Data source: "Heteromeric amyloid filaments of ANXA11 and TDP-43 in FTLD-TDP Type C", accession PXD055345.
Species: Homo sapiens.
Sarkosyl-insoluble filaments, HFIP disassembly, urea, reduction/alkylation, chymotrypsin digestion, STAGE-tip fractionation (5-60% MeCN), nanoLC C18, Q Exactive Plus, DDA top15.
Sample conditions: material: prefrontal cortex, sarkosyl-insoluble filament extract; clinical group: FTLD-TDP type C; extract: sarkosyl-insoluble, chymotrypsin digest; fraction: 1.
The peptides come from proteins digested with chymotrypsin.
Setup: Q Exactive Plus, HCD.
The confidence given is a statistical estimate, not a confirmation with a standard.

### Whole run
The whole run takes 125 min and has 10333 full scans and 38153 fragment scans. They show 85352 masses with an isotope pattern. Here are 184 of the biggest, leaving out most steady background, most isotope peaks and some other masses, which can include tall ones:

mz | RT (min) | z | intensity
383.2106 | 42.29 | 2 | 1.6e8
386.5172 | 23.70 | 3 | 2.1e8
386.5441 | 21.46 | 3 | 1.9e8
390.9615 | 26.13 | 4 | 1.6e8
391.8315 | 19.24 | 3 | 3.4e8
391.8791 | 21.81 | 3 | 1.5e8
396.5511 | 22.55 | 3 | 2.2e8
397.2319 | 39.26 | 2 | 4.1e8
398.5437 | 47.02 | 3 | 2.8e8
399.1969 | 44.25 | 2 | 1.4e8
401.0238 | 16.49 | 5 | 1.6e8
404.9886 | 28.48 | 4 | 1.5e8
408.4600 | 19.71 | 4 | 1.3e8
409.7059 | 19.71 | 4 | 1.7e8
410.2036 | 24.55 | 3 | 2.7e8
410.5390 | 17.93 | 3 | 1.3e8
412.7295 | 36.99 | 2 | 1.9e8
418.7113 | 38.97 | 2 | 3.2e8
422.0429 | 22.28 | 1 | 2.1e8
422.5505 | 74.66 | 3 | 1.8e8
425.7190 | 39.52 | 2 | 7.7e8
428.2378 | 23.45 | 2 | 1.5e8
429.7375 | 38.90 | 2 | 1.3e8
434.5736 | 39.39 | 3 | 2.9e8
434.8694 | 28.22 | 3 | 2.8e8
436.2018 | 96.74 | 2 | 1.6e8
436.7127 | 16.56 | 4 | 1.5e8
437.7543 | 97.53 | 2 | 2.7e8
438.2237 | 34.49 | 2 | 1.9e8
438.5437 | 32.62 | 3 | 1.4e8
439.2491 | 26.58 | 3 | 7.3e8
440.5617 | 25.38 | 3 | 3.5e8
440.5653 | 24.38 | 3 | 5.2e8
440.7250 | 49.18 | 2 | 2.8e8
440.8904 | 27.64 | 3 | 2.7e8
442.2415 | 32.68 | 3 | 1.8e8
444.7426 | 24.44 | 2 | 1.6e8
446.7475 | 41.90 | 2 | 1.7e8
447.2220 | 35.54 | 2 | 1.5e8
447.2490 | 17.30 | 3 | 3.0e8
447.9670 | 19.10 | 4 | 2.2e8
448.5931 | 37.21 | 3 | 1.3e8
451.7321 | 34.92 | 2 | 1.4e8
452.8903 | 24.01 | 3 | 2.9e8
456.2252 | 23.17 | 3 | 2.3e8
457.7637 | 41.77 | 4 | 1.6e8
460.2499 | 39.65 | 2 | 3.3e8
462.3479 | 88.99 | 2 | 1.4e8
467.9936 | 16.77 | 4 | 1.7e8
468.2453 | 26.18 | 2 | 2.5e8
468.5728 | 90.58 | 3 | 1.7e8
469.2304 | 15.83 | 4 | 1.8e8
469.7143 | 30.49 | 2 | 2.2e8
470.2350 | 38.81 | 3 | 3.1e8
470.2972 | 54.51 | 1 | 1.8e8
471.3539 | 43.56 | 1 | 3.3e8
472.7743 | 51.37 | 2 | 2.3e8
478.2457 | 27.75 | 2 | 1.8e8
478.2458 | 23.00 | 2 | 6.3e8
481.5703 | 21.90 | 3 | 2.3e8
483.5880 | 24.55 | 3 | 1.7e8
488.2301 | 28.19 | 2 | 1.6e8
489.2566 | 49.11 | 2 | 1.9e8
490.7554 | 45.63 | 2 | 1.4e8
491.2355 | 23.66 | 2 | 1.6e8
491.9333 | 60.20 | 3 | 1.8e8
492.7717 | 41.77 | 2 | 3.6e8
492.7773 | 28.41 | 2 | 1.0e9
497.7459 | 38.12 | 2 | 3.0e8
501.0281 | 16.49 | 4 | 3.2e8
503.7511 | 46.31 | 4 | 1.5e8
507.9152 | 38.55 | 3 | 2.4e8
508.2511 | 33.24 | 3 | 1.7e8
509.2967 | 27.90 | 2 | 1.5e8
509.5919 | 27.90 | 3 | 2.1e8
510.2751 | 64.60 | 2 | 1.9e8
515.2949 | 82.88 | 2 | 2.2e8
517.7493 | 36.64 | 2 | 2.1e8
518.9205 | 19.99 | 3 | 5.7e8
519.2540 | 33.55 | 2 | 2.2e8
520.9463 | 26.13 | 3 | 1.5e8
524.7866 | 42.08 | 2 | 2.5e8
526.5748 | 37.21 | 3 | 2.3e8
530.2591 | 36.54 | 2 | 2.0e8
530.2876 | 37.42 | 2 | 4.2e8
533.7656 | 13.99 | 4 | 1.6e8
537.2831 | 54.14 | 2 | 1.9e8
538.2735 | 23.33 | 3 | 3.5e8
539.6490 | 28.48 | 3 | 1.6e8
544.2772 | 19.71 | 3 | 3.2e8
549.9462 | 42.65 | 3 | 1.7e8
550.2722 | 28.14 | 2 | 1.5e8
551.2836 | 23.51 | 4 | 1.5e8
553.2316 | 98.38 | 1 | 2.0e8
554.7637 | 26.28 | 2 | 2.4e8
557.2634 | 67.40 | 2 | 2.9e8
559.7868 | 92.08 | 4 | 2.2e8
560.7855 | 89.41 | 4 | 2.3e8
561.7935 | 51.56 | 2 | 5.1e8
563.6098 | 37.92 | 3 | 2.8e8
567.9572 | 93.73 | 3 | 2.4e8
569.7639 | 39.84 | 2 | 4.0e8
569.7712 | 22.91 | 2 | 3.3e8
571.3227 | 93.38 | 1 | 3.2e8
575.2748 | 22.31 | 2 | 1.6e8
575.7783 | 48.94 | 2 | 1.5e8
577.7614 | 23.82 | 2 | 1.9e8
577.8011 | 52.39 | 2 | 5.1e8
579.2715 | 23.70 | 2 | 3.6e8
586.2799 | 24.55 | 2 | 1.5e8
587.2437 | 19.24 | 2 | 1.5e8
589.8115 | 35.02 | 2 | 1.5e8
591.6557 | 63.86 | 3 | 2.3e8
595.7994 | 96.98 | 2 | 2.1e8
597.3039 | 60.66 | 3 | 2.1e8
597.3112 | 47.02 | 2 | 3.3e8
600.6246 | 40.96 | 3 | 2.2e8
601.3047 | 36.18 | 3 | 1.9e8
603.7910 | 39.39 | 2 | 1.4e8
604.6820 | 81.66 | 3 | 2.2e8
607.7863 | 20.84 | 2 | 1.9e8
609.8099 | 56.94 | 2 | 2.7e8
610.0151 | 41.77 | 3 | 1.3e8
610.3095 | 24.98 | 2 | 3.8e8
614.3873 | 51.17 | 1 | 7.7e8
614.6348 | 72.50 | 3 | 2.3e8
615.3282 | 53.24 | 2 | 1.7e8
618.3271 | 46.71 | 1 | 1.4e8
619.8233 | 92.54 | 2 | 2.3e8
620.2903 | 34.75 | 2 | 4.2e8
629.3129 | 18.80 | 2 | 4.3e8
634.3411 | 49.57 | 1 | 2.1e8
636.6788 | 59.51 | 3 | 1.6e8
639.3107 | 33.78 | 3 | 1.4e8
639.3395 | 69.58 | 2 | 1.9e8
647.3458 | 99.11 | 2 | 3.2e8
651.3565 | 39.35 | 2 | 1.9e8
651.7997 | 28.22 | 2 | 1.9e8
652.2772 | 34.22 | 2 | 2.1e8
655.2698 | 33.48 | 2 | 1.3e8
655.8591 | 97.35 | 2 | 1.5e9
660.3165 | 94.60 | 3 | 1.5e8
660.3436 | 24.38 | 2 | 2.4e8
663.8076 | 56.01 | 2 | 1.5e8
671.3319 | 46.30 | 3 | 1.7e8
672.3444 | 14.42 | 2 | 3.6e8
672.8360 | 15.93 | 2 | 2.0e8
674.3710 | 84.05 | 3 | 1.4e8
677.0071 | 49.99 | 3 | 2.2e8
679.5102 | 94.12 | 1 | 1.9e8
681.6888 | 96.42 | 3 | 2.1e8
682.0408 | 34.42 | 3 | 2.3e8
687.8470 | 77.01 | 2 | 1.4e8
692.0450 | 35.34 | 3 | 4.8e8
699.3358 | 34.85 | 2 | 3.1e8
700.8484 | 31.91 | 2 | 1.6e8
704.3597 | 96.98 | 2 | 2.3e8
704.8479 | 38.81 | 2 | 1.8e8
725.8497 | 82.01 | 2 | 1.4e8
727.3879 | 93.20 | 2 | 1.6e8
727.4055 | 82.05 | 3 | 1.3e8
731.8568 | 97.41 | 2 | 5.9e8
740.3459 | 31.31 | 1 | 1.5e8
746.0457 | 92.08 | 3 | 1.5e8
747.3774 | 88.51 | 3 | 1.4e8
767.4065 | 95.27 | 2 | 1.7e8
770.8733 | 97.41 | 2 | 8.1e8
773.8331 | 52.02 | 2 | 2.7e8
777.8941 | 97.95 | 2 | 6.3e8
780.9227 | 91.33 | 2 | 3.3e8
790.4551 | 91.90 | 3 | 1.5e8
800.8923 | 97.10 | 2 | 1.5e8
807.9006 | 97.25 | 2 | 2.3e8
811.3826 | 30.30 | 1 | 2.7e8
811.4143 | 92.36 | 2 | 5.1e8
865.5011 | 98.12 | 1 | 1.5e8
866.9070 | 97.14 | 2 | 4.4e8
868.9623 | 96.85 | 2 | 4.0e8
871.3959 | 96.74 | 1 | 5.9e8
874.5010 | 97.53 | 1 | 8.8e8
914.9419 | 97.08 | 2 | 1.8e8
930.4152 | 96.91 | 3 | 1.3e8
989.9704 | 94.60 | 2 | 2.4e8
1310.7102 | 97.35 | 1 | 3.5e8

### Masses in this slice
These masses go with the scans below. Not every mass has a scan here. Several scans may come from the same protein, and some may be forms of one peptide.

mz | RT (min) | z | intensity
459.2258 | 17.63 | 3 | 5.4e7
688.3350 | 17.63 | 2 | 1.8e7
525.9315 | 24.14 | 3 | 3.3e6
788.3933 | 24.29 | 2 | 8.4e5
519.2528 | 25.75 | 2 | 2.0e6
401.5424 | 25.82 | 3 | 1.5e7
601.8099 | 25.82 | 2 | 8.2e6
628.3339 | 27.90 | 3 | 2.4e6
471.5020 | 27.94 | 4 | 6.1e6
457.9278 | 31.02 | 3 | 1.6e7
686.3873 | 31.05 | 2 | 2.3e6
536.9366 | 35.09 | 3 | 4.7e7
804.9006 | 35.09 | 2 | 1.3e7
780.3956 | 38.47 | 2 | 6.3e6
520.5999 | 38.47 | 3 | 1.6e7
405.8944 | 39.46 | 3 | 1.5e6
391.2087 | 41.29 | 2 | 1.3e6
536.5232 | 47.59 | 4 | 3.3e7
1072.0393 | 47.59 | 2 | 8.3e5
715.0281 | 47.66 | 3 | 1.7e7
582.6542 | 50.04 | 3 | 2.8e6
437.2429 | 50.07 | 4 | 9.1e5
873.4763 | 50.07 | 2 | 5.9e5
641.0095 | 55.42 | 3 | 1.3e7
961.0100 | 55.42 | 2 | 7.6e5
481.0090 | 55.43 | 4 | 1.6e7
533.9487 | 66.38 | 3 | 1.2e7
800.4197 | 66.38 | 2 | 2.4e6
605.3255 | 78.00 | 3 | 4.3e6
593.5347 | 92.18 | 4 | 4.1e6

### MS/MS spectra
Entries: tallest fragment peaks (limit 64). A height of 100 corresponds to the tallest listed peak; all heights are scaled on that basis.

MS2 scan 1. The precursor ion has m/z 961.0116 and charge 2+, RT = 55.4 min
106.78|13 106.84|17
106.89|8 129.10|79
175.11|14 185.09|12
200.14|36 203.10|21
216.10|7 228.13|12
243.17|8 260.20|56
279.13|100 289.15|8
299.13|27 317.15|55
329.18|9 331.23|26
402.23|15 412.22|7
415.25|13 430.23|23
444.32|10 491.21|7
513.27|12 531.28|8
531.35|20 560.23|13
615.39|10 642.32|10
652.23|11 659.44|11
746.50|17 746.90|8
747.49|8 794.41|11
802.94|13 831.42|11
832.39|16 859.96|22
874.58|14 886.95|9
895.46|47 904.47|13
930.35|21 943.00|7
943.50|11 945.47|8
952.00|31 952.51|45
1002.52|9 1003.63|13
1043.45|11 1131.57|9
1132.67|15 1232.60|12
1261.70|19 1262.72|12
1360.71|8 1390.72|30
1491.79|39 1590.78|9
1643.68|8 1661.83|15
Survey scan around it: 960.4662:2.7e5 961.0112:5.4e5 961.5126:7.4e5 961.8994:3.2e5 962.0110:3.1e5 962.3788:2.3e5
Putative peptide: TTNLTEEEEKSKSLAKL
Confidence: confident
Peak labels:
y(2) 260.20
y(3) 331.23
y(4) 444.32
y(5) 531.35
y(6) 659.44
y(8) 874.58
y(10) 1132.67
y(11) 1261.70
y(12) 1390.72
y(13) 1491.79
y(14)^2+ 802.94
y(15)^2+ 859.96
b(2) 203.10
b(3) 317.15
b(4) 430.23
b(5) 531.28
b(14) 1590.78
b(15) 1661.83
b(15)^2+ 831.42
b(16)^2+ 895.46
y(2)-NH3 243.17
b(2)-H2O 185.09
b(3)-H2O 299.13
b(4)-H2O 412.22
b(5)-H2O 513.27
b(6)-H2O 642.32
b(16)-NH3^2+ 886.95
a(2) 175.11
a(3) 289.15
a(4) 402.23
p-H2O^2+ 952.00
p-NH3^2+ 952.51
AK internal 200.14
TN internal 216.10
NL internal 228.13
TNL internal 329.18

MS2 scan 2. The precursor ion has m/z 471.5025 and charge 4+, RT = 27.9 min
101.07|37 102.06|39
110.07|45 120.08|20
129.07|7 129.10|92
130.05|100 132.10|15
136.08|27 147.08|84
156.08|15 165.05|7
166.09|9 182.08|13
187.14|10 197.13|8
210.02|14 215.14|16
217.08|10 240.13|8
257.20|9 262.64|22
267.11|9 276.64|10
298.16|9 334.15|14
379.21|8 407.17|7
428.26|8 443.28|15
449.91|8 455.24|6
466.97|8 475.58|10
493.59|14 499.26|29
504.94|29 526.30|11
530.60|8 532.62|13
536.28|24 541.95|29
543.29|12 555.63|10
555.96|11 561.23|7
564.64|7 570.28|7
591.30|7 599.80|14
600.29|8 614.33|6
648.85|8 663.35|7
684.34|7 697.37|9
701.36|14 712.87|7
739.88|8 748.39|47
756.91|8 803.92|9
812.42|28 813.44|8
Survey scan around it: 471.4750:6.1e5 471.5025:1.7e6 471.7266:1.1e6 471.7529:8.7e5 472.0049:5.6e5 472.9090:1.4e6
Putative peptide: KKTLEEEAKTHEAQIQ
Confidence: probable
Peak labels:
y(1) 147.08
b(2) 257.20
b(2)^2+ 129.10
b(12)^2+ 712.87
b(12)^3+ 475.58
b(13)^2+ 748.39
b(13)^3+ 499.26
b(14)^2+ 812.42
b(14)^3+ 541.95
y(1)-H2O 129.07
y(1)-NH3 130.05
y(5)-H2O 570.28
b(13)-NH3^2+ 739.88
b(14)-NH3^2+ 803.92
TL-CO internal 187.14
TL-H2O internal 197.13
TL internal 215.14
HE internal 267.11
imm Q 101.07
imm E 102.06
imm H 110.07

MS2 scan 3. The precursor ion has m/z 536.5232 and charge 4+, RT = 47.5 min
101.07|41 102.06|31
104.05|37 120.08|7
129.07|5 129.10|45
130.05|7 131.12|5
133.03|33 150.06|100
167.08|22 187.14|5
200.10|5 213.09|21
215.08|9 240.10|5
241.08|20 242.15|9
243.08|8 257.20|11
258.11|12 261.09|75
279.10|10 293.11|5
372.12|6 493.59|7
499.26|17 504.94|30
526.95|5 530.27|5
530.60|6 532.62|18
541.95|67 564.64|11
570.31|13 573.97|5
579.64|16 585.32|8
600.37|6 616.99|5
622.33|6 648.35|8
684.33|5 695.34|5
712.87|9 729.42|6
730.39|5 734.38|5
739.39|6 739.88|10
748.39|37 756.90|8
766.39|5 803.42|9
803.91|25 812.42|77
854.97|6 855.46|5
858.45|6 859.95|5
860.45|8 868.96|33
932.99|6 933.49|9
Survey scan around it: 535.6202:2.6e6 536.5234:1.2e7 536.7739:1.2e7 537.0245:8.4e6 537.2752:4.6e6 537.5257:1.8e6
Relative to scan 2, this peptide measures about 260.08 Da heavier. Recurring here: that scan's b(2), b(2)^2+, b(12)^2+, b(13)^2+, b(13)^3+, b(14)^2+ and b(14)^3+.
Putative peptide: KKTLEEEAKTHEAQIQEM
Confidence: confident
Peak labels:
y(1) 150.06
y(2) 279.10
b(2) 257.20
b(2)^2+ 129.10
b(5) 600.37
b(6) 729.42
b(7) 858.45
b(11)^2+ 648.35
b(12)^2+ 712.87
b(13)^2+ 748.39
b(13)^3+ 499.26
b(14)^2+ 812.42
b(14)^3+ 541.95
b(15)^2+ 868.96
b(15)^3+ 579.64
b(16)^2+ 932.99
b(16)^3+ 622.33
y(2)-H2O 261.09
b(13)-H2O^2+ 739.39
b(13)-NH3^2+ 739.88
b(14)-H2O^2+ 803.42
b(14)-NH3^2+ 803.91
b(15)-H2O^2+ 859.95
b(15)-NH3^2+ 860.45
AQ internal 200.10
QE-H2O internal 240.10
QI internal 242.15
QE internal 258.11
imm Q 101.07
imm E 102.06
imm M 104.05
b(16)^2+ isotope 933.49

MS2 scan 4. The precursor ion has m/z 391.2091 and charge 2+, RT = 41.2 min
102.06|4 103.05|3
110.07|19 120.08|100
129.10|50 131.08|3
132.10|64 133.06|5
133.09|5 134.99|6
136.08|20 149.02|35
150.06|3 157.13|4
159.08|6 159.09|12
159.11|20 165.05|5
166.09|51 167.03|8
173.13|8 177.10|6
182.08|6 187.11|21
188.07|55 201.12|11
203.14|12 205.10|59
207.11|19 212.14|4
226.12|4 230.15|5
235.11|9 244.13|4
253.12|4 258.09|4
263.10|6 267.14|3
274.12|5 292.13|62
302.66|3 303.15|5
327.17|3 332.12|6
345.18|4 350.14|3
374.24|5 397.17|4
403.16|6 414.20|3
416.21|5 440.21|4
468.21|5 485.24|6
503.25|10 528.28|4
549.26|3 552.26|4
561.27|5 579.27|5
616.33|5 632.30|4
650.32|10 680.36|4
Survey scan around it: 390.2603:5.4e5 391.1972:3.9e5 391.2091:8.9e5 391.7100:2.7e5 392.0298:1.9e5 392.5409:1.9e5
Putative peptide: TKDFSAL
Confidence: confident
Peak labels:
y(1) 132.10
y(2) 203.14
y(5) 552.26
y(6) 680.36
b(2) 230.15
b(3) 345.18
b(5) 579.27
b(6) 650.32
b(2)-H2O 212.14
b(3)-H2O 327.17
b(5)-H2O 561.27
b(6)-H2O 632.30
DFS-H2O internal 332.12
DFS internal 350.14
imm F 120.08

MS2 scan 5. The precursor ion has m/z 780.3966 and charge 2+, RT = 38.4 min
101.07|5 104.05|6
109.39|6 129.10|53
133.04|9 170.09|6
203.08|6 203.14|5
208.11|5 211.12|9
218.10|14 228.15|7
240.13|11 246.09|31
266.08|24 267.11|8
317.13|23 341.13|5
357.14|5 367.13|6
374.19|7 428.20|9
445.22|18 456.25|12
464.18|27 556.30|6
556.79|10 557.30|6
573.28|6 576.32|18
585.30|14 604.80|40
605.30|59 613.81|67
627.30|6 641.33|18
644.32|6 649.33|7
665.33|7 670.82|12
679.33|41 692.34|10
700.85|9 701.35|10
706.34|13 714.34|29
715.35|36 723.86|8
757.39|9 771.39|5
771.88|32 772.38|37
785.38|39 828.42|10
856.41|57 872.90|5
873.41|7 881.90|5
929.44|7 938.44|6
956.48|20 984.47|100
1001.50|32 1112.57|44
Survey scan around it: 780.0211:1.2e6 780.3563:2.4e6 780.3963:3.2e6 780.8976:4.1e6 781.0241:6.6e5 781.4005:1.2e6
Putative peptide: ARVEEEAAQKNMAL
Confidence: confident
Peak labels:
y(2) 203.14
y(5) 576.32
b(2) 228.15
b(4) 456.25
b(5) 585.30
b(6) 714.34
b(7) 785.38
b(8) 856.41
b(9) 984.47
b(10) 1112.57
b(10)^2+ 556.79
b(11)^2+ 613.81
b(12)^2+ 679.33
b(2)-NH3 211.12
b(11)-H2O^2+ 604.80
b(11)-NH3^2+ 605.30
b(12)-NH3^2+ 670.82
b(13)-NH3^2+ 706.34
a(7) 757.39
a(8) 828.42
a(9) 956.48
p-H2O^2+ 771.39
p-NH3^2+ 771.88
MA internal 203.08
NM-CO internal 218.10
NM internal 246.09
NMA internal 317.13
KNM internal 374.19
KNMA internal 445.22
imm Q 101.07
imm M 104.05
p-NH3^2+ isotope 772.38

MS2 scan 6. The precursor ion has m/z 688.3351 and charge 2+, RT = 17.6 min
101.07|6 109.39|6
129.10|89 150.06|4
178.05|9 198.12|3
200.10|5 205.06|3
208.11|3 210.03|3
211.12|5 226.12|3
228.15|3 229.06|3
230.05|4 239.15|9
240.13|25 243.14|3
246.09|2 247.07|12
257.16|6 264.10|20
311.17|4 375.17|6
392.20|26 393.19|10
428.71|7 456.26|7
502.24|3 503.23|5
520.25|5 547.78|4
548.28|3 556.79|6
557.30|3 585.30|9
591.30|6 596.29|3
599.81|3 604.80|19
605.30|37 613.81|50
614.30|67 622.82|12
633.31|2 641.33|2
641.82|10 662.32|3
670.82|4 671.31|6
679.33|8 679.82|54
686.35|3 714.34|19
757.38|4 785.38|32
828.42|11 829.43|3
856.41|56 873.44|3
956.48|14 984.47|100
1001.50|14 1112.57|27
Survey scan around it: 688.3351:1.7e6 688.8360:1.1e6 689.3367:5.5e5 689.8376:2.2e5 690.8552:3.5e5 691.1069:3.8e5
Compared with scan 5, the neutral mass is about 184.12 Da lighter. Recurring here: that scan's b(5), b(6), b(7), b(8), b(9), b(10), b(10)^2+ and b(11)^2+. Moved by the same mass: that scan's y(5) to 392.20 (y(3) here).
Putative peptide: ARVEEEAAQKNM
Confidence: confident
Peak labels:
y(1) 150.06
y(2) 264.10
y(3) 392.20
y(4) 520.25
y(5) 591.30
y(6) 662.32
b(2) 228.15
b(4) 456.26
b(5) 585.30
b(6) 714.34
b(7) 785.38
b(7)^2+ 393.19
b(8) 856.41
b(8)^2+ 428.71
b(9) 984.47
b(10) 1112.57
b(10)^2+ 556.79
b(11)^2+ 613.81
y(2)-H2O 246.09
y(2)-NH3 247.07
y(3)-NH3 375.17
y(4)-H2O 502.24
y(4)-NH3 503.23
b(2)-NH3 211.12
b(10)-H2O^2+ 547.78
b(10)-NH3^2+ 548.28
b(11)-H2O^2+ 604.80
b(11)-NH3^2+ 605.30
a(5) 557.30
a(6) 686.35
a(7) 757.38
a(8) 828.42
a(9) 956.48
p-H2O^2+ 679.33
p-NH3^2+ 679.82
AQ internal 200.10
KN internal 243.14
QK internal 257.16
imm Q 101.07

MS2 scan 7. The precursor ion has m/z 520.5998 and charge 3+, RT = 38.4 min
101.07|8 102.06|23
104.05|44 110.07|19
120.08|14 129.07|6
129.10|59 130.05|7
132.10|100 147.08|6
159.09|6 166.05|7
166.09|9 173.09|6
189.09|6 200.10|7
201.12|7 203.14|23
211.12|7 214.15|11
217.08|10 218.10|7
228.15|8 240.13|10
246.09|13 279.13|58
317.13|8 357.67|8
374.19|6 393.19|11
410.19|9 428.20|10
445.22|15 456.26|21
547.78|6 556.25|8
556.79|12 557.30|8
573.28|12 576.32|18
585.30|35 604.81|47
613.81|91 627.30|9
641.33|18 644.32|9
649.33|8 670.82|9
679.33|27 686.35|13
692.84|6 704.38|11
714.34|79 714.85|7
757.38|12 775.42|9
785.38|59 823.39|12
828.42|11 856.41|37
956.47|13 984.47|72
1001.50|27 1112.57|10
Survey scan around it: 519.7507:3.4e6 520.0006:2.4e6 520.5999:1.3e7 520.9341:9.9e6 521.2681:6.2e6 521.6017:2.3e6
Same neutral mass as scan 5, in a different charge state and at about the same time. Recurring here: scan 5's b(8), b(9), b(10), b(10)^2+, b(11)^2+, b(12)^2+, y(2) and y(5).
Putative peptide: ARVEEEAAQKNMAL
Confidence: confident
Peak labels:
y(1) 132.10
y(2) 203.14
y(5) 576.32
y(6) 704.38
b(2) 228.15
b(4) 456.26
b(5) 585.30
b(6) 714.34
b(6)^2+ 357.67
b(7) 785.38
b(7)^2+ 393.19
b(8) 856.41
b(9) 984.47
b(10) 1112.57
b(10)^2+ 556.79
b(11)^2+ 613.81
b(12)^2+ 679.33
b(13)^2+ 714.85
b(2)-NH3 211.12
b(10)-H2O^2+ 547.78
b(11)-H2O^2+ 604.81
b(12)-NH3^2+ 670.82
a(5) 557.30
a(6) 686.35
a(7) 757.38
a(8) 828.42
a(9) 956.47
AQ internal 200.10
NM-CO internal 218.10
NM internal 246.09
NMA internal 317.13
KNM internal 374.19
KNMA internal 445.22
imm Q 101.07
imm E 102.06
imm M 104.05

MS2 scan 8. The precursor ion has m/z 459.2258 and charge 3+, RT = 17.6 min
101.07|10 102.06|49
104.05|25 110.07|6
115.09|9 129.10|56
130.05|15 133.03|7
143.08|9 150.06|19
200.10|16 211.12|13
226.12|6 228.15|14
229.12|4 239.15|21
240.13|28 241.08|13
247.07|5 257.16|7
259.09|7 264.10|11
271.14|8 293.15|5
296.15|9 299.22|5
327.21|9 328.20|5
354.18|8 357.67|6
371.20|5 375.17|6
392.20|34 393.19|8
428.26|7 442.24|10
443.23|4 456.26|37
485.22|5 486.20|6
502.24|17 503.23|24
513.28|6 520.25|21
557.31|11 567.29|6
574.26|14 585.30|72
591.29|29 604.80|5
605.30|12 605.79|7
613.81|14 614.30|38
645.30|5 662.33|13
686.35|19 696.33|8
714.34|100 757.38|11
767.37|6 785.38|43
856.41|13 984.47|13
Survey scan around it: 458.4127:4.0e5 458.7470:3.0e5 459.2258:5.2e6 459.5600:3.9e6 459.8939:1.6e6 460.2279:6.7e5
The same neutral mass as scan 6, in a different charge state and at about the same time. Recurring here: that scan's b(9), b(11)^2+, y(1), y(2), y(3), y(4), y(5) and y(6).
Putative peptide: ARVEEEAAQKNM
Confidence: confident
Peak labels:
y(1) 150.06
y(2) 264.10
y(3) 392.20
y(4) 520.25
y(5) 591.29
y(5)^2+ 296.15
y(6) 662.33
b(2) 228.15
b(3) 327.21
b(4) 456.26
b(5) 585.30
b(5)^2+ 293.15
b(6) 714.34
b(6)^2+ 357.67
b(7) 785.38
b(7)^2+ 393.19
b(8) 856.41
b(9) 984.47
b(11)^2+ 613.81
y(2)-NH3 247.07
y(3)-NH3 375.17
y(4)-H2O 502.24
y(4)-NH3 503.23
y(5)-NH3 574.26
y(6)-NH3 645.30
b(2)-NH3 211.12
b(5)-H2O 567.29
b(6)-H2O 696.33
b(7)-H2O 767.37
b(11)-H2O^2+ 604.80
b(11)-NH3^2+ 605.30
a(3) 299.22
a(4) 428.26
a(5) 557.31
a(6) 686.35
a(7) 757.38
AA-CO internal 115.09
AA internal 143.08
AQ internal 200.10
VE internal 229.12
EE-H2O internal 241.08
QK internal 257.16
EE internal 259.09
AAQ internal 271.14
AQK internal 328.20
QKN internal 371.20
AQKN internal 442.24
imm Q 101.07
imm E 102.06
imm M 104.05

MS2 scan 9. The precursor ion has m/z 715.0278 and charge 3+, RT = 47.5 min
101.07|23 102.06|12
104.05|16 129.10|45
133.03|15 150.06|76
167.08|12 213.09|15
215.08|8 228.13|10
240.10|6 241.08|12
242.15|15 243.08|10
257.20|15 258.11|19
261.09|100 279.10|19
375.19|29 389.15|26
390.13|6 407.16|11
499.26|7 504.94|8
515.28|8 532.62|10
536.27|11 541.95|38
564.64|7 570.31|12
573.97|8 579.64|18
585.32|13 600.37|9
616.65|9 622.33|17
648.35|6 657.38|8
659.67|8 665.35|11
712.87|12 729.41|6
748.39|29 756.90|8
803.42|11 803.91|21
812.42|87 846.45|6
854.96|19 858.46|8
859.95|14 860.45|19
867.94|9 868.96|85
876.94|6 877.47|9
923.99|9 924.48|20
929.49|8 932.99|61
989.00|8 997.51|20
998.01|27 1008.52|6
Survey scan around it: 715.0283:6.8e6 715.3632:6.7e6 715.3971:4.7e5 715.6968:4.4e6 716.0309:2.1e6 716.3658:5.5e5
The same neutral mass as scan 3, in a different charge state and at about the same time. Recurring here: scan 3's b(11)^2+, b(12)^2+, b(13)^2+, b(14)^2+, b(15)^2+, b(16)^2+, y(1) and y(2).
Putative peptide: KKTLEEEAKTHEAQIQEM
Confidence: confident
Peak labels:
y(1) 150.06
y(2) 279.10
y(3) 407.16
b(2) 257.20
b(2)^2+ 129.10
b(5) 600.37
b(6) 729.41
b(7) 858.46
b(8) 929.49
b(11)^2+ 648.35
b(12)^2+ 712.87
b(13)^2+ 748.39
b(14)^2+ 812.42
b(15)^2+ 868.96
b(16)^2+ 932.99
b(17)^2+ 997.51
y(2)-H2O 261.09
y(3)-H2O 389.15
y(3)-NH3 390.13
b(14)-H2O^2+ 803.42
b(14)-NH3^2+ 803.91
b(15)-H2O^2+ 859.95
b(15)-NH3^2+ 860.45
b(16)-H2O^2+ 923.99
b(16)-NH3^2+ 924.48
b(17)-NH3^2+ 989.00
QE-H2O internal 240.10
QI internal 242.15
QE internal 258.11
imm Q 101.07
imm E 102.06
imm M 104.05
b(17)^2+ isotope 998.01

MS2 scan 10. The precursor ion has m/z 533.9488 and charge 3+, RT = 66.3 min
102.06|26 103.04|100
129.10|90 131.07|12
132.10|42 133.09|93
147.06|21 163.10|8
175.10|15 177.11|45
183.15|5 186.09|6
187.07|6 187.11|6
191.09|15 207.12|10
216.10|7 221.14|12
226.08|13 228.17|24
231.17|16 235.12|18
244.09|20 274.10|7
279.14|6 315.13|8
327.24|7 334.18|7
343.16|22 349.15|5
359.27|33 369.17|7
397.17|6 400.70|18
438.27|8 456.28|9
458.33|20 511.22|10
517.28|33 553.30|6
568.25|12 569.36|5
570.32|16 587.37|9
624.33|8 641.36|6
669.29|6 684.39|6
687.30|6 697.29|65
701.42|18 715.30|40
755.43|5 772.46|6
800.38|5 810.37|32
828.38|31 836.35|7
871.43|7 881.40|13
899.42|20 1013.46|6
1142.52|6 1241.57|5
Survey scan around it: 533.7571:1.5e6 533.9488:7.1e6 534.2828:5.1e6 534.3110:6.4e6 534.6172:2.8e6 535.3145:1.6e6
Putative peptide: ENERGELANEVKVL
Confidence: confident
Peak labels:
y(1) 132.10
y(2) 231.17
y(3) 359.27
y(4) 458.33
y(5) 587.37
y(6) 701.42
y(7) 772.46
b(2) 244.09
b(6) 715.30
b(7) 828.38
b(8) 899.42
b(9) 1013.46
b(10) 1142.52
b(11) 1241.57
y(5)-H2O 569.36
y(6)-NH3 684.39
y(7)-NH3 755.43
b(2)-H2O 226.08
b(4)-H2O 511.22
b(5)-H2O 568.25
b(6)-H2O 697.29
b(6)-H2O^2+ 349.15
b(7)-H2O 810.37
b(8)-H2O 881.40
a(1) 102.06
a(2) 216.10
a(6) 687.30
a(8) 871.43
AN internal 186.09
GE internal 187.07
VK internal 228.17
ANE internal 315.13
VKV internal 327.24
NEV internal 343.16
EVKV internal 456.28

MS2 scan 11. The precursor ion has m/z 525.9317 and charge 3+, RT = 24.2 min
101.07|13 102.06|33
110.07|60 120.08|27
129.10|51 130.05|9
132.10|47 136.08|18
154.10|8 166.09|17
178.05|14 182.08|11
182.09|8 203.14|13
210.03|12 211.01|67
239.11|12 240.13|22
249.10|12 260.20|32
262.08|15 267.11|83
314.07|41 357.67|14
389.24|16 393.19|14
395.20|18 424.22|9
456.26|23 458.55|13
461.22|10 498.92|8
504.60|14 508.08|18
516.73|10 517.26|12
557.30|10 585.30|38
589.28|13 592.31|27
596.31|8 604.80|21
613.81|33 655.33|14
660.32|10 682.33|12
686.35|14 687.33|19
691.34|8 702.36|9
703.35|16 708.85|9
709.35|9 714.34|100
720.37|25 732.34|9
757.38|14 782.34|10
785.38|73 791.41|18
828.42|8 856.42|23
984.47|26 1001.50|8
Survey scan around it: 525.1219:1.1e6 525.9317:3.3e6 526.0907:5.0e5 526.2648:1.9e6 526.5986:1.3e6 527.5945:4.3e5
Against scan 5, the neutral mass is about 15.99 Da heavier. Shared peaks include that scan's b(4), b(5), b(6), b(7), b(8), b(9), b(11)^2+ and y(2). Moved by the same mass, divided by the ion's charge: scan 5's b(12)^2+ to 687.33, y(5) to 592.31.
Putative peptide: ARVEEEAAQKNM(+15.99)AL
Confidence: confident
Peak labels:
y(1) 132.10
y(2) 203.14
y(5) 592.31
y(6) 720.37
y(7) 791.41
b(4) 456.26
b(5) 585.30
b(6) 714.34
b(6)^2+ 357.67
b(7) 785.38
b(7)^2+ 393.19
b(8) 856.42
b(9) 984.47
b(11)^2+ 613.81
b(12)^2+ 687.33
y(6)-NH3 703.35
b(11)-H2O^2+ 604.80
a(5) 557.30
a(6) 686.35
a(7) 757.38
a(8) 828.42
p-CH4SO^3+ 504.60
KNM(+15.99)A internal 461.22
imm Q 101.07
imm E 102.06

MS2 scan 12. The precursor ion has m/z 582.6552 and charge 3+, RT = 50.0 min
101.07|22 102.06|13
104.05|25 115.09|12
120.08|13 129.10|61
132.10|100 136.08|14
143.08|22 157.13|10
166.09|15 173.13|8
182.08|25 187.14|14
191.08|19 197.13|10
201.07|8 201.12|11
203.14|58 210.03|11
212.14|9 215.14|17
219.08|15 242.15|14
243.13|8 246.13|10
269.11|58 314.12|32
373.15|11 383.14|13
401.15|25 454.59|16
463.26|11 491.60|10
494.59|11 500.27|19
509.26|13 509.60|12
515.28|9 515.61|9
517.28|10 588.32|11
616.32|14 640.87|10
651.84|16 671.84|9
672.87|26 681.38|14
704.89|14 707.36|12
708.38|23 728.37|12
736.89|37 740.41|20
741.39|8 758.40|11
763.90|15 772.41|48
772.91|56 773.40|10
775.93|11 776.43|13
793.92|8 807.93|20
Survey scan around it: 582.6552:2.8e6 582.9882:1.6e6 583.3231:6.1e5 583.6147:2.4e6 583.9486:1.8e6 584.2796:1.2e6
Putative peptide: KM(+15.99)QLAKKEEELQAAL
Confidence: confident
Peak labels:
y(1) 132.10
y(2) 203.14
y(7) 773.40
b(4) 517.28
b(5) 588.32
b(10)^2+ 616.32
b(11)^2+ 672.87
b(12)^2+ 736.89
b(13)^2+ 772.41
b(14)^2+ 807.93
b(2)-CH4SO 212.14
b(12)-NH3^2+ 728.37
b(13)-NH3^2+ 763.90
KKEE internal 515.28
imm Q 101.07
imm E 102.06
imm M 104.05
b(13)^2+ isotope 772.91

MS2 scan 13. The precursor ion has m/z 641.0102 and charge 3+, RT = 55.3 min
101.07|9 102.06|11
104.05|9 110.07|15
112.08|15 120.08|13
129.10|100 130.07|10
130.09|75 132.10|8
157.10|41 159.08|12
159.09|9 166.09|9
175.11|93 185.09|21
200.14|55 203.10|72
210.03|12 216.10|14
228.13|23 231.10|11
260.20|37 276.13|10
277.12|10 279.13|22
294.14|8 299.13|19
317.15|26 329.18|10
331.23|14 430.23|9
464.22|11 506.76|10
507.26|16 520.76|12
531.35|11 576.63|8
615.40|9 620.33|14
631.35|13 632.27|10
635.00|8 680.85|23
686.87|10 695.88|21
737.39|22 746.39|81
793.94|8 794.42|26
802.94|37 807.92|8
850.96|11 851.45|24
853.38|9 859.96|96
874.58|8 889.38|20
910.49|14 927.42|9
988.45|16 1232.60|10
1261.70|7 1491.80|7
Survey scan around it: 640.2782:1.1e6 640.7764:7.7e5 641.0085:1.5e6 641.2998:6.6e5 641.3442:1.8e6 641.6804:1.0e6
Same neutral mass as scan 1, at another charge and at about the same time. The peaks in common include that scan's y(2), y(3), y(5), y(8), y(11), y(13), y(14)^2+ and y(15)^2+.
Putative peptide: TTNLTEEEEKSKSLAKL
Confidence: confident
Peak labels:
y(1) 132.10
y(2) 260.20
y(3) 331.23
y(5) 531.35
y(8) 874.58
y(11) 1261.70
y(11)^2+ 631.35
y(12)^2+ 695.88
y(13) 1491.80
y(14)^2+ 802.94
y(15)^2+ 859.96
y(16)^2+ 910.49
b(2) 203.10
b(3) 317.15
b(4) 430.23
y(12)-H2O^2+ 686.87
y(13)-H2O^2+ 737.39
y(14)-H2O^2+ 793.94
y(14)-NH3^2+ 794.42
y(15)-H2O^2+ 850.96
y(15)-NH3^2+ 851.45
b(2)-H2O 185.09
b(3)-H2O 299.13
a(2) 175.11
p-H2O^3+ 635.00
AK internal 200.14
TN internal 216.10
NL internal 228.13
TE internal 231.10
TNL internal 329.18
imm E 102.06

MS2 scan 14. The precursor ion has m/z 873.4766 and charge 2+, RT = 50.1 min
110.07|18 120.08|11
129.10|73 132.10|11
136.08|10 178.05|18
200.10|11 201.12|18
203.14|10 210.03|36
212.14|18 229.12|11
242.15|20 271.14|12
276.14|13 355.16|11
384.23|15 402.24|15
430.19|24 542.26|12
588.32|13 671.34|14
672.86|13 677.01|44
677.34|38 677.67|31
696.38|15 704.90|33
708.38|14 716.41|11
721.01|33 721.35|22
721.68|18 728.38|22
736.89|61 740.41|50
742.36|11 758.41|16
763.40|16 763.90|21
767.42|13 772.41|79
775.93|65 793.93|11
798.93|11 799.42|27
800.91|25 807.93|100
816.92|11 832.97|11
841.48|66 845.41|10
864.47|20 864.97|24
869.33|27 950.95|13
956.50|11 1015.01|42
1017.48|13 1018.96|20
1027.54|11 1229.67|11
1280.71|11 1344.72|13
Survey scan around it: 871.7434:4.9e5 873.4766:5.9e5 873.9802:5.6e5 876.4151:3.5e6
The same neutral mass as scan 12, in a different charge state and at about the same time. The peaks in common include that scan's b(5), b(11)^2+, b(12)^2+, b(13)^2+, b(14)^2+, y(1) and y(2).
Putative peptide: KM(+15.99)QLAKKEEELQAAL
Confidence: confident
Peak labels:
y(1) 132.10
y(2) 203.14
y(4) 402.24
y(11) 1229.67
b(2) 276.14
b(5) 588.32
b(6) 716.41
b(11) 1344.72
b(11)^2+ 672.86
b(12)^2+ 736.89
b(13)^2+ 772.41
b(14)^2+ 807.93
y(4)-H2O 384.23
y(14)-NH3^2+ 800.91
b(2)-CH4SO 212.14
b(11)-CH4SO 1280.71
b(12)-NH3^2+ 728.38
b(13)-H2O^2+ 763.40
b(13)-NH3^2+ 763.90
b(14)-H2O^2+ 798.93
b(14)-NH3^2+ 799.42
p-CH4SO^2+ 841.48
p-H2O^2+ 864.47
p-NH3^2+ 864.97
QAA internal 271.14

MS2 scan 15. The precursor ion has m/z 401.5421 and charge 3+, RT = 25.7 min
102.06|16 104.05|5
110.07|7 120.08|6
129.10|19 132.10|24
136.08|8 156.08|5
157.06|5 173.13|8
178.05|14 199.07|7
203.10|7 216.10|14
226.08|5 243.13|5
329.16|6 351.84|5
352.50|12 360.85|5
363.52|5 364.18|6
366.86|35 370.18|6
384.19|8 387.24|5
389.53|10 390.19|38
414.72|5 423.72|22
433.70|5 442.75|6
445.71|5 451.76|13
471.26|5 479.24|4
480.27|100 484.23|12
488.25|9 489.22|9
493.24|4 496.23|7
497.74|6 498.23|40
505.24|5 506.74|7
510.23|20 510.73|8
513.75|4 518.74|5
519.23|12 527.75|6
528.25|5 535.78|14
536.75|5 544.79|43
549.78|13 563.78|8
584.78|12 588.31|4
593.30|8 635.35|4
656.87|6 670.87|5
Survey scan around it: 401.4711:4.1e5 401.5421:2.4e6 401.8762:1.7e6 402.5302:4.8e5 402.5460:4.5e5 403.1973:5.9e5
Putative peptide: NEGERVRTEL
Confidence: confident
Peak labels:
y(1) 132.10
y(6)^2+ 387.24
y(7)^2+ 451.76
y(8)^2+ 480.27
y(9)^2+ 544.79
y(2)-H2O 243.13
y(7)-H2O^2+ 442.75
y(8)-H2O^2+ 471.26
y(9)-H2O^2+ 535.78
b(2)-H2O 226.08
b(9)-NH3^2+ 527.75
a(2) 216.10
imm E 102.06

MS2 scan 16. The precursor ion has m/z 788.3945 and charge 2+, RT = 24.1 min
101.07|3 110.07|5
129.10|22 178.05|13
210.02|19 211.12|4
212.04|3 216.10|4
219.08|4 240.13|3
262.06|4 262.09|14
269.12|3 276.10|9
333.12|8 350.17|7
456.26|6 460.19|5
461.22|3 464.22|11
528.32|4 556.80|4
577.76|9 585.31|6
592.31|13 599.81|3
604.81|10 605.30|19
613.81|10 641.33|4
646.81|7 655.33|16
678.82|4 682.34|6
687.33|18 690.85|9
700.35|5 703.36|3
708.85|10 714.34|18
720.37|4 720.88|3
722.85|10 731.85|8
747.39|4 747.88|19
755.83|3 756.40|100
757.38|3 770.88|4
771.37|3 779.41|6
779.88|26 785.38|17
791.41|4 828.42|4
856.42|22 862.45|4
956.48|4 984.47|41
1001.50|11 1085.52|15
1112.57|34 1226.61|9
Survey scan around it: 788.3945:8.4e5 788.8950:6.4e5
Same neutral mass as scan 11, at another charge and at about the same time. The peaks in common include that scan's b(7), b(8), b(9), b(11)^2+, b(12)^2+, y(5), y(6) and y(7).
Putative peptide: ARVEEEAAQKNM(+15.99)AL
Confidence: confident
Peak labels:
y(3) 350.17
y(4) 464.22
y(5) 592.31
y(6) 720.37
y(7) 791.41
y(8) 862.45
b(4) 456.26
b(5) 585.31
b(6) 714.34
b(7) 785.38
b(8) 856.42
b(9) 984.47
b(10) 1112.57
b(10)^2+ 556.80
b(11) 1226.61
b(11)^2+ 613.81
b(12)^2+ 687.33
b(13)^2+ 722.85
y(5)-CH4SO 528.32
b(2)-NH3 211.12
b(11)-H2O^2+ 604.81
b(11)-NH3^2+ 605.30
b(12)-NH3^2+ 678.82
a(7) 757.38
a(8) 828.42
a(9) 956.48
p-CH4SO^2+ 756.40
p-NH3^2+ 779.88
M(+15.99)A internal 219.08
NM(+15.99) internal 262.09
NM(+15.99)A internal 333.12
KNM(+15.99)A internal 461.22
imm Q 101.07

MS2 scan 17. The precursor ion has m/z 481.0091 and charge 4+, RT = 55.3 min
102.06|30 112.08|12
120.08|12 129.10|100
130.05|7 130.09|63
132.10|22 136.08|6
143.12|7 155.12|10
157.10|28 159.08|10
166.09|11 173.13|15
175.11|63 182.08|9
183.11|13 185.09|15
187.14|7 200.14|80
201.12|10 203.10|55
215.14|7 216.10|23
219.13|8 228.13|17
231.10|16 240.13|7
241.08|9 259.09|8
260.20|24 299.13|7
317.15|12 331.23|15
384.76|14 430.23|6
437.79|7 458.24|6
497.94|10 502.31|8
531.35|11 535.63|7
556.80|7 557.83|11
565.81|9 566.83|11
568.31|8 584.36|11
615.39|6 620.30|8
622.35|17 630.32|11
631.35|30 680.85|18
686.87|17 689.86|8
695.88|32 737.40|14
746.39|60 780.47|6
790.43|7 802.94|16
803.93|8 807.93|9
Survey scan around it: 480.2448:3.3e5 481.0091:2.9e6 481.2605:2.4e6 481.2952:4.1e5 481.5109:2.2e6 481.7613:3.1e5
Same neutral mass as scan 1, at another charge and at about the same time. The peaks in common include scan 1's b(2), b(3), b(4), y(2), y(3), y(5) and y(14)^2+.
Putative peptide: TTNLTEEEEKSKSLAKL
Confidence: confident
Peak labels:
y(1) 132.10
y(2) 260.20
y(3) 331.23
y(5) 531.35
y(8)^2+ 437.79
y(9)^2+ 502.31
y(10)^2+ 566.83
y(11)^2+ 631.35
y(12)^2+ 695.88
y(13)^2+ 746.39
y(13)^3+ 497.94
y(14)^2+ 802.94
y(14)^3+ 535.63
b(2) 203.10
b(3) 317.15
b(4) 430.23
y(10)-H2O^2+ 557.83
y(11)-H2O^2+ 622.35
y(12)-H2O^2+ 686.87
y(13)-H2O^2+ 737.40
b(2)-H2O 185.09
b(3)-H2O 299.13
a(2) 175.11
SL-CO internal 173.13
SL-H2O internal 183.11
LT-CO internal 187.14
AK internal 200.14
SL internal 201.12
LT internal 215.14
TN internal 216.10
NL internal 228.13
TE internal 231.10
EE-H2O internal 241.08
EE internal 259.09
imm E 102.06

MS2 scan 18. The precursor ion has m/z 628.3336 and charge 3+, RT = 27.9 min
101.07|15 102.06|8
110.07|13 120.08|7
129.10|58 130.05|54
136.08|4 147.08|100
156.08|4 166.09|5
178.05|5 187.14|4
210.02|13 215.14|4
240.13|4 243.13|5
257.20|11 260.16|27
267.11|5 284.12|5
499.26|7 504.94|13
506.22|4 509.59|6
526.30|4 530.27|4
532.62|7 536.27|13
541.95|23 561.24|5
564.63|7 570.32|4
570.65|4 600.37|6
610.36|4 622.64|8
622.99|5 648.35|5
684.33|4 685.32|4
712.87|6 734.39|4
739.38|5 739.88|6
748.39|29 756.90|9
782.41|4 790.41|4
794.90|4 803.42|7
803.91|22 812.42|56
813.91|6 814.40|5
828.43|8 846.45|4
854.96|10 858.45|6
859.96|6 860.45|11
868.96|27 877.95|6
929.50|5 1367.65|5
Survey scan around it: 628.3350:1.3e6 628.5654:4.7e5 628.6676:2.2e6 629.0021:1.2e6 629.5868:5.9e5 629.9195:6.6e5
Same neutral mass as scan 2, in a different charge state and at about the same time. Recurring here: that scan's b(2), b(2)^2+, b(12)^2+, b(13)^2+, b(14)^2+ and y(1).
Putative peptide: KKTLEEEAKTHEAQIQ
Confidence: confident
Peak labels:
y(1) 147.08
y(2) 260.16
y(14)^2+ 813.91
y(15)^2+ 877.95
b(2) 257.20
b(2)^2+ 129.10
b(5) 600.37
b(7) 858.45
b(8) 929.50
b(11)^2+ 648.35
b(12)^2+ 712.87
b(13)^2+ 748.39
b(14)^2+ 812.42
b(15)^2+ 868.96
y(1)-NH3 130.05
y(2)-NH3 243.13
b(13)-H2O^2+ 739.38
b(13)-NH3^2+ 739.88
b(14)-H2O^2+ 803.42
b(14)-NH3^2+ 803.91
b(15)-H2O^2+ 859.96
b(15)-NH3^2+ 860.45
TL-CO internal 187.14
TL internal 215.14
HE internal 267.11
imm Q 101.07
imm E 102.06
imm H 110.07

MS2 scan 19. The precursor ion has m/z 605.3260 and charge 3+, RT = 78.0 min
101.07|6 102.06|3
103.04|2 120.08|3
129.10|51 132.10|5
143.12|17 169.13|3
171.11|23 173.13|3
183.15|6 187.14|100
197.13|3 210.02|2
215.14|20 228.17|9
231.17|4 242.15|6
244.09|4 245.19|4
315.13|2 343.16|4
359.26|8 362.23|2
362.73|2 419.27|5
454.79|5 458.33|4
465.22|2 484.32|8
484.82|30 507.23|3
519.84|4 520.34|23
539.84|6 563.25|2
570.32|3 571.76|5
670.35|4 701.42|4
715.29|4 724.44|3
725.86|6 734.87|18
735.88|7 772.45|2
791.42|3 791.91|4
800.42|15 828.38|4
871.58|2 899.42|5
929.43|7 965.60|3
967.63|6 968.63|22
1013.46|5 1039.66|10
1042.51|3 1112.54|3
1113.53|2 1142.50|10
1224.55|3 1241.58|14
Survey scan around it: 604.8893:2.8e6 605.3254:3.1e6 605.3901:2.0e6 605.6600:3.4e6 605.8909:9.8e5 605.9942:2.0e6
Against scan 10, the neutral mass is about 214.13 Da heavier. Recurring here: that scan's y(1), y(2), y(3), y(4), y(6) and y(7). Shifted by that mass: scan 10's b(6) to 929.43 (b(8) here), b(7) to 1042.51 (b(9) here).
Putative peptide: TLENERGELANEVKVL
Confidence: confident
Peak labels:
y(1) 132.10
y(2) 231.17
y(3) 359.26
y(4) 458.33
y(6) 701.42
y(7) 772.45
y(14)^2+ 800.42
b(2) 215.14
b(8) 929.43
b(8)^2+ 465.22
b(9) 1042.51
y(14)-H2O^2+ 791.42
b(2)-H2O 197.13
a(2) 187.14
ANE internal 315.13
NEV internal 343.16
imm E 102.06
y(14)-H2O^2+ isotope 791.91

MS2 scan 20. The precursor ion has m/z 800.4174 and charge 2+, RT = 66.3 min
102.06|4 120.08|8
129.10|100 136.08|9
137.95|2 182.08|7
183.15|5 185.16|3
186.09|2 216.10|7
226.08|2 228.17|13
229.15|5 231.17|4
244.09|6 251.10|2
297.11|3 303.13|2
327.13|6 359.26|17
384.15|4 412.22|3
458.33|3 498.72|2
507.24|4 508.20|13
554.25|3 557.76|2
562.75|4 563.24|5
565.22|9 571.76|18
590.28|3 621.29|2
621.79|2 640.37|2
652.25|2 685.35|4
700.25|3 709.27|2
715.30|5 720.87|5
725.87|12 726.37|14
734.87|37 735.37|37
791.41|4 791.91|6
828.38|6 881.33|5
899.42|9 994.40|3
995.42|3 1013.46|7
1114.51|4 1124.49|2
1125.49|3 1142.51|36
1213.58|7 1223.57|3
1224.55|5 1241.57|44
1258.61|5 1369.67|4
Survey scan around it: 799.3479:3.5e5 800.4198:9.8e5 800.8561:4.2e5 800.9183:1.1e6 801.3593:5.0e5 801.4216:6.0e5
Same neutral mass as scan 10, in a different charge state and at about the same time. Shared peaks include scan 10's b(7), b(8), b(9), b(10), b(11), y(2), y(3) and y(4).
Putative peptide: ENERGELANEVKVL
Confidence: confident
Peak labels:
y(2) 231.17
y(3) 359.26
y(4) 458.33
b(2) 244.09
b(6) 715.30
b(7) 828.38
b(8) 899.42
b(9) 1013.46
b(9)^2+ 507.24
b(10) 1142.51
b(10)^2+ 571.76
b(11) 1241.57
b(11)^2+ 621.29
b(12) 1369.67
b(13)^2+ 734.87
b(2)-H2O 226.08
b(9)-NH3^2+ 498.72
b(10)-H2O 1124.49
b(10)-NH3 1125.49
b(10)-H2O^2+ 562.75
b(10)-NH3^2+ 563.24
b(11)-H2O 1223.57
b(11)-NH3 1224.55
b(13)-H2O^2+ 725.87
a(1) 102.06
a(2) 216.10
a(10) 1114.51
a(11) 1213.58
p-H2O^2+ 791.41
p-NH3^2+ 791.91
AN internal 186.09
VK internal 228.17
b(11)^2+ isotope 621.79
b(13)-H2O^2+ isotope 726.37
b(13)^2+ isotope 735.37

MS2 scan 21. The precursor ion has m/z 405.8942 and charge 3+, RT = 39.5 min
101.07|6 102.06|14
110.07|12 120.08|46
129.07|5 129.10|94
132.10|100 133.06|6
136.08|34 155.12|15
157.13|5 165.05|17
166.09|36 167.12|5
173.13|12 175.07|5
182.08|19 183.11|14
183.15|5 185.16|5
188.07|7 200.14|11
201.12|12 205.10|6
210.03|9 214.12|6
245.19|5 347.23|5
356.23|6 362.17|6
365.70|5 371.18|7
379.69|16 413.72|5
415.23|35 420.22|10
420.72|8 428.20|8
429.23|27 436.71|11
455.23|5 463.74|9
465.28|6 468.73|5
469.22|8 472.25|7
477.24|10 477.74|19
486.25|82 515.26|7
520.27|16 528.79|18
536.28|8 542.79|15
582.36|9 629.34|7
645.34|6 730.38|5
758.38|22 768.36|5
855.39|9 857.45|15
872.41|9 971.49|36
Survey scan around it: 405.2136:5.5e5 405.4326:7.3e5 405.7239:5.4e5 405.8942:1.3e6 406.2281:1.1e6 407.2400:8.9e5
Putative peptide: SKREQEVNIL
Confidence: confident
Peak labels:
y(1) 132.10
y(2) 245.19
b(5) 629.34
b(6) 758.38
b(6)^2+ 379.69
b(7) 857.45
b(7)^2+ 429.23
b(8) 971.49
b(8)^2+ 486.25
b(9)^2+ 542.79
b(6)-NH3^2+ 371.18
b(7)-H2O^2+ 420.22
b(7)-NH3^2+ 420.72
b(8)-H2O^2+ 477.24
b(8)-NH3^2+ 477.74
a(6) 730.38
imm Q 101.07
imm E 102.06

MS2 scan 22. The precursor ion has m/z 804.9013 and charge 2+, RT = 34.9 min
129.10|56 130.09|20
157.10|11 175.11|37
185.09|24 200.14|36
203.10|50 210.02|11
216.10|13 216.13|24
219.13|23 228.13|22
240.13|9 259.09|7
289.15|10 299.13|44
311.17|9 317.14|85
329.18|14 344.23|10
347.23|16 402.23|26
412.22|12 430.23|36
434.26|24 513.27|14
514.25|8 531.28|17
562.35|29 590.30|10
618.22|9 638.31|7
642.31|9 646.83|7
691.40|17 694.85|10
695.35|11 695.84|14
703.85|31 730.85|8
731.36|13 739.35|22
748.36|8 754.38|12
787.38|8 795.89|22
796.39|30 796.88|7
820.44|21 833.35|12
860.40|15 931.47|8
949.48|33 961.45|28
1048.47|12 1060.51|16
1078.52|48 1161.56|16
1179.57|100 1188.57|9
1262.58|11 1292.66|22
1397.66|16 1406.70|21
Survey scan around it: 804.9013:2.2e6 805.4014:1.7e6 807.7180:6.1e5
Against scan 17, the neutral mass is about 312.22 Da lighter. Shared peaks include scan 17's b(2), b(3) and b(4). Shifted by that mass, divided by the ion's charge: scan 17's y(5) to 219.13 (y(2) here), y(13)^2+ to 590.30 (y(10)^2+ here), y(14)^2+ to 646.83 (y(11)^2+ here).
Putative peptide: TTNLTEEEEKSKSL
Confidence: confident
Peak labels:
y(2) 219.13
y(3) 347.23
y(4) 434.26
y(5) 562.35
y(6) 691.40
y(7) 820.44
y(8) 949.48
y(9) 1078.52
y(10) 1179.57
y(10)^2+ 590.30
y(11) 1292.66
y(11)^2+ 646.83
y(12) 1406.70
y(12)^2+ 703.85
y(13)^2+ 754.38
b(2) 203.10
b(3) 317.14
b(4) 430.23
b(5) 531.28
b(11) 1262.58
b(12)^2+ 695.84
b(13)^2+ 739.35
y(8)-H2O 931.47
y(9)-H2O 1060.51
y(10)-H2O 1161.56
y(12)-H2O^2+ 694.85
y(12)-NH3^2+ 695.35
b(2)-H2O 185.09
b(3)-H2O 299.13
b(4)-H2O 412.22
b(5)-H2O 513.27
b(5)-NH3 514.25
b(6)-H2O 642.31
b(13)-NH3^2+ 730.85
a(2) 175.11
a(3) 289.15
a(4) 402.23
p-H2O^2+ 795.89
p-NH3^2+ 796.39
NL-CO internal 200.14
TN internal 216.10
KS internal 216.13
NL internal 228.13
EE internal 259.09
TNL-H2O internal 311.17
TNL internal 329.18
KSK internal 344.23
b(13)-NH3^2+ isotope 731.36

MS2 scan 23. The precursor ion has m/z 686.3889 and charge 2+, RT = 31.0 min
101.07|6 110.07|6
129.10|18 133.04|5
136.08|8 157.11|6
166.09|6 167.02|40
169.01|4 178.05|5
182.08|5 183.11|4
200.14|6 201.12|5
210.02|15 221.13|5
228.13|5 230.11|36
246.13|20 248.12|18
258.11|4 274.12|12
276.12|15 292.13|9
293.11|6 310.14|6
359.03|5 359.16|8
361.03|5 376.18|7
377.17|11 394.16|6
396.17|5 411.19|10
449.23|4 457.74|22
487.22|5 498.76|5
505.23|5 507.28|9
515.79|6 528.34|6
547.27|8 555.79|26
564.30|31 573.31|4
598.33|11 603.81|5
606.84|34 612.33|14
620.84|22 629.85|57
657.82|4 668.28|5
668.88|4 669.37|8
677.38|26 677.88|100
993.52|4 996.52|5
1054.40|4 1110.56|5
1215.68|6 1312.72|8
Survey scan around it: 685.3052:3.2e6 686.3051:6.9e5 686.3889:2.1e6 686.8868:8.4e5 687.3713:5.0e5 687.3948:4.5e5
Compared with scan 21, the neutral mass is about 156.10 Da heavier. Shifted by that mass, divided by the ion's charge: that scan's b(6)^2+ to 457.74 (b(7)^2+ here), b(7)^2+ to 507.28 (b(8)^2+ here), b(8)^2+ to 564.30 (b(9)^2+ here), b(9)^2+ to 620.84 (b(10)^2+ here).
Putative peptide: RSKREQEVNIL
Confidence: confident
Peak labels:
y(10) 1215.68
b(4) 528.34
b(7)^2+ 457.74
b(8)^2+ 507.28
b(9)^2+ 564.30
b(10)^2+ 620.84
b(7)-NH3^2+ 449.23
b(8)-NH3 996.52
b(8)-NH3^2+ 498.76
b(9)-NH3 1110.56
b(9)-NH3^2+ 555.79
b(10)-NH3^2+ 612.33
p-H2O^2+ 677.38
p-NH3^2+ 677.88
imm Q 101.07

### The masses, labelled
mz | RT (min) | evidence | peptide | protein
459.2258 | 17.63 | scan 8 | ARVEEEAAQKNM | MYH9
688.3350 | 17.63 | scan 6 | ARVEEEAAQKNM | MYH9
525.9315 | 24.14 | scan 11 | ARVEEEAAQKNM(+15.99)AL | MYH9
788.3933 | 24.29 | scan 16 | ARVEEEAAQKNM(+15.99)AL | MYH9
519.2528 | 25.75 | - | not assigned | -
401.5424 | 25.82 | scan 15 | NEGERVRTEL | MYH9
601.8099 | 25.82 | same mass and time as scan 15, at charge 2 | NEGERVRTEL | MYH9
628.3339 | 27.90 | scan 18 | KKTLEEEAKTHEAQIQ | MYH9
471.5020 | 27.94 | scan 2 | KKTLEEEAKTHEAQIQ | MYH9
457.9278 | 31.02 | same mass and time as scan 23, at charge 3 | RSKREQEVNIL | MYH9
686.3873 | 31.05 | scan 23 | RSKREQEVNIL | MYH9
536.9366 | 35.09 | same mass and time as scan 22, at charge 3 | TTNLTEEEEKSKSL | MYH9
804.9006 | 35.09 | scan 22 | TTNLTEEEEKSKSL | MYH9
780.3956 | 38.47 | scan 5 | ARVEEEAAQKNMAL | MYH9
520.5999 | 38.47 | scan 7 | ARVEEEAAQKNMAL | MYH9
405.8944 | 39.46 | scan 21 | SKREQEVNIL | MYH9
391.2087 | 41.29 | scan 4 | TKDFSAL | MYH9
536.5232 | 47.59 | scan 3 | KKTLEEEAKTHEAQIQEM | MYH9
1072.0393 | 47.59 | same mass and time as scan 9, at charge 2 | KKTLEEEAKTHEAQIQEM | MYH9
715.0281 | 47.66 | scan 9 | KKTLEEEAKTHEAQIQEM | MYH9
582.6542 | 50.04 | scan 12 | KM(+15.99)QLAKKEEELQAAL | MYH9 (or a close relative)
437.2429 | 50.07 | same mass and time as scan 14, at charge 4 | KM(+15.99)QLAKKEEELQAAL | MYH9 (or a close relative)
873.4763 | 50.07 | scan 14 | KM(+15.99)QLAKKEEELQAAL | MYH9 (or a close relative)
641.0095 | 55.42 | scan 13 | TTNLTEEEEKSKSLAKL | MYH9
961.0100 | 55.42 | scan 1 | TTNLTEEEEKSKSLAKL | MYH9
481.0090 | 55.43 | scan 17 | TTNLTEEEEKSKSLAKL | MYH9
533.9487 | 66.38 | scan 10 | ENERGELANEVKVL | MYH9
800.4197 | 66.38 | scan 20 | ENERGELANEVKVL | MYH9
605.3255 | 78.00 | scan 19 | TLENERGELANEVKVL | MYH9
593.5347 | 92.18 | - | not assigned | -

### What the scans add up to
- Scans 1, 2, 3, 4, 5, 6, 7, 8, 9, 10, 11, 12, 13, 14, 15, 16, 17, 18, 19, 20, 21, 22 and 23: 13 peptides of Myosin-9 (MYH9, P35579). These scans cover residues 1005-1021, 1075-1103, 1162-1190, 1221-1236, 1262-1271 and 1300-1306 of its 1960 residues. 1 of the peptides could also come from a close relative.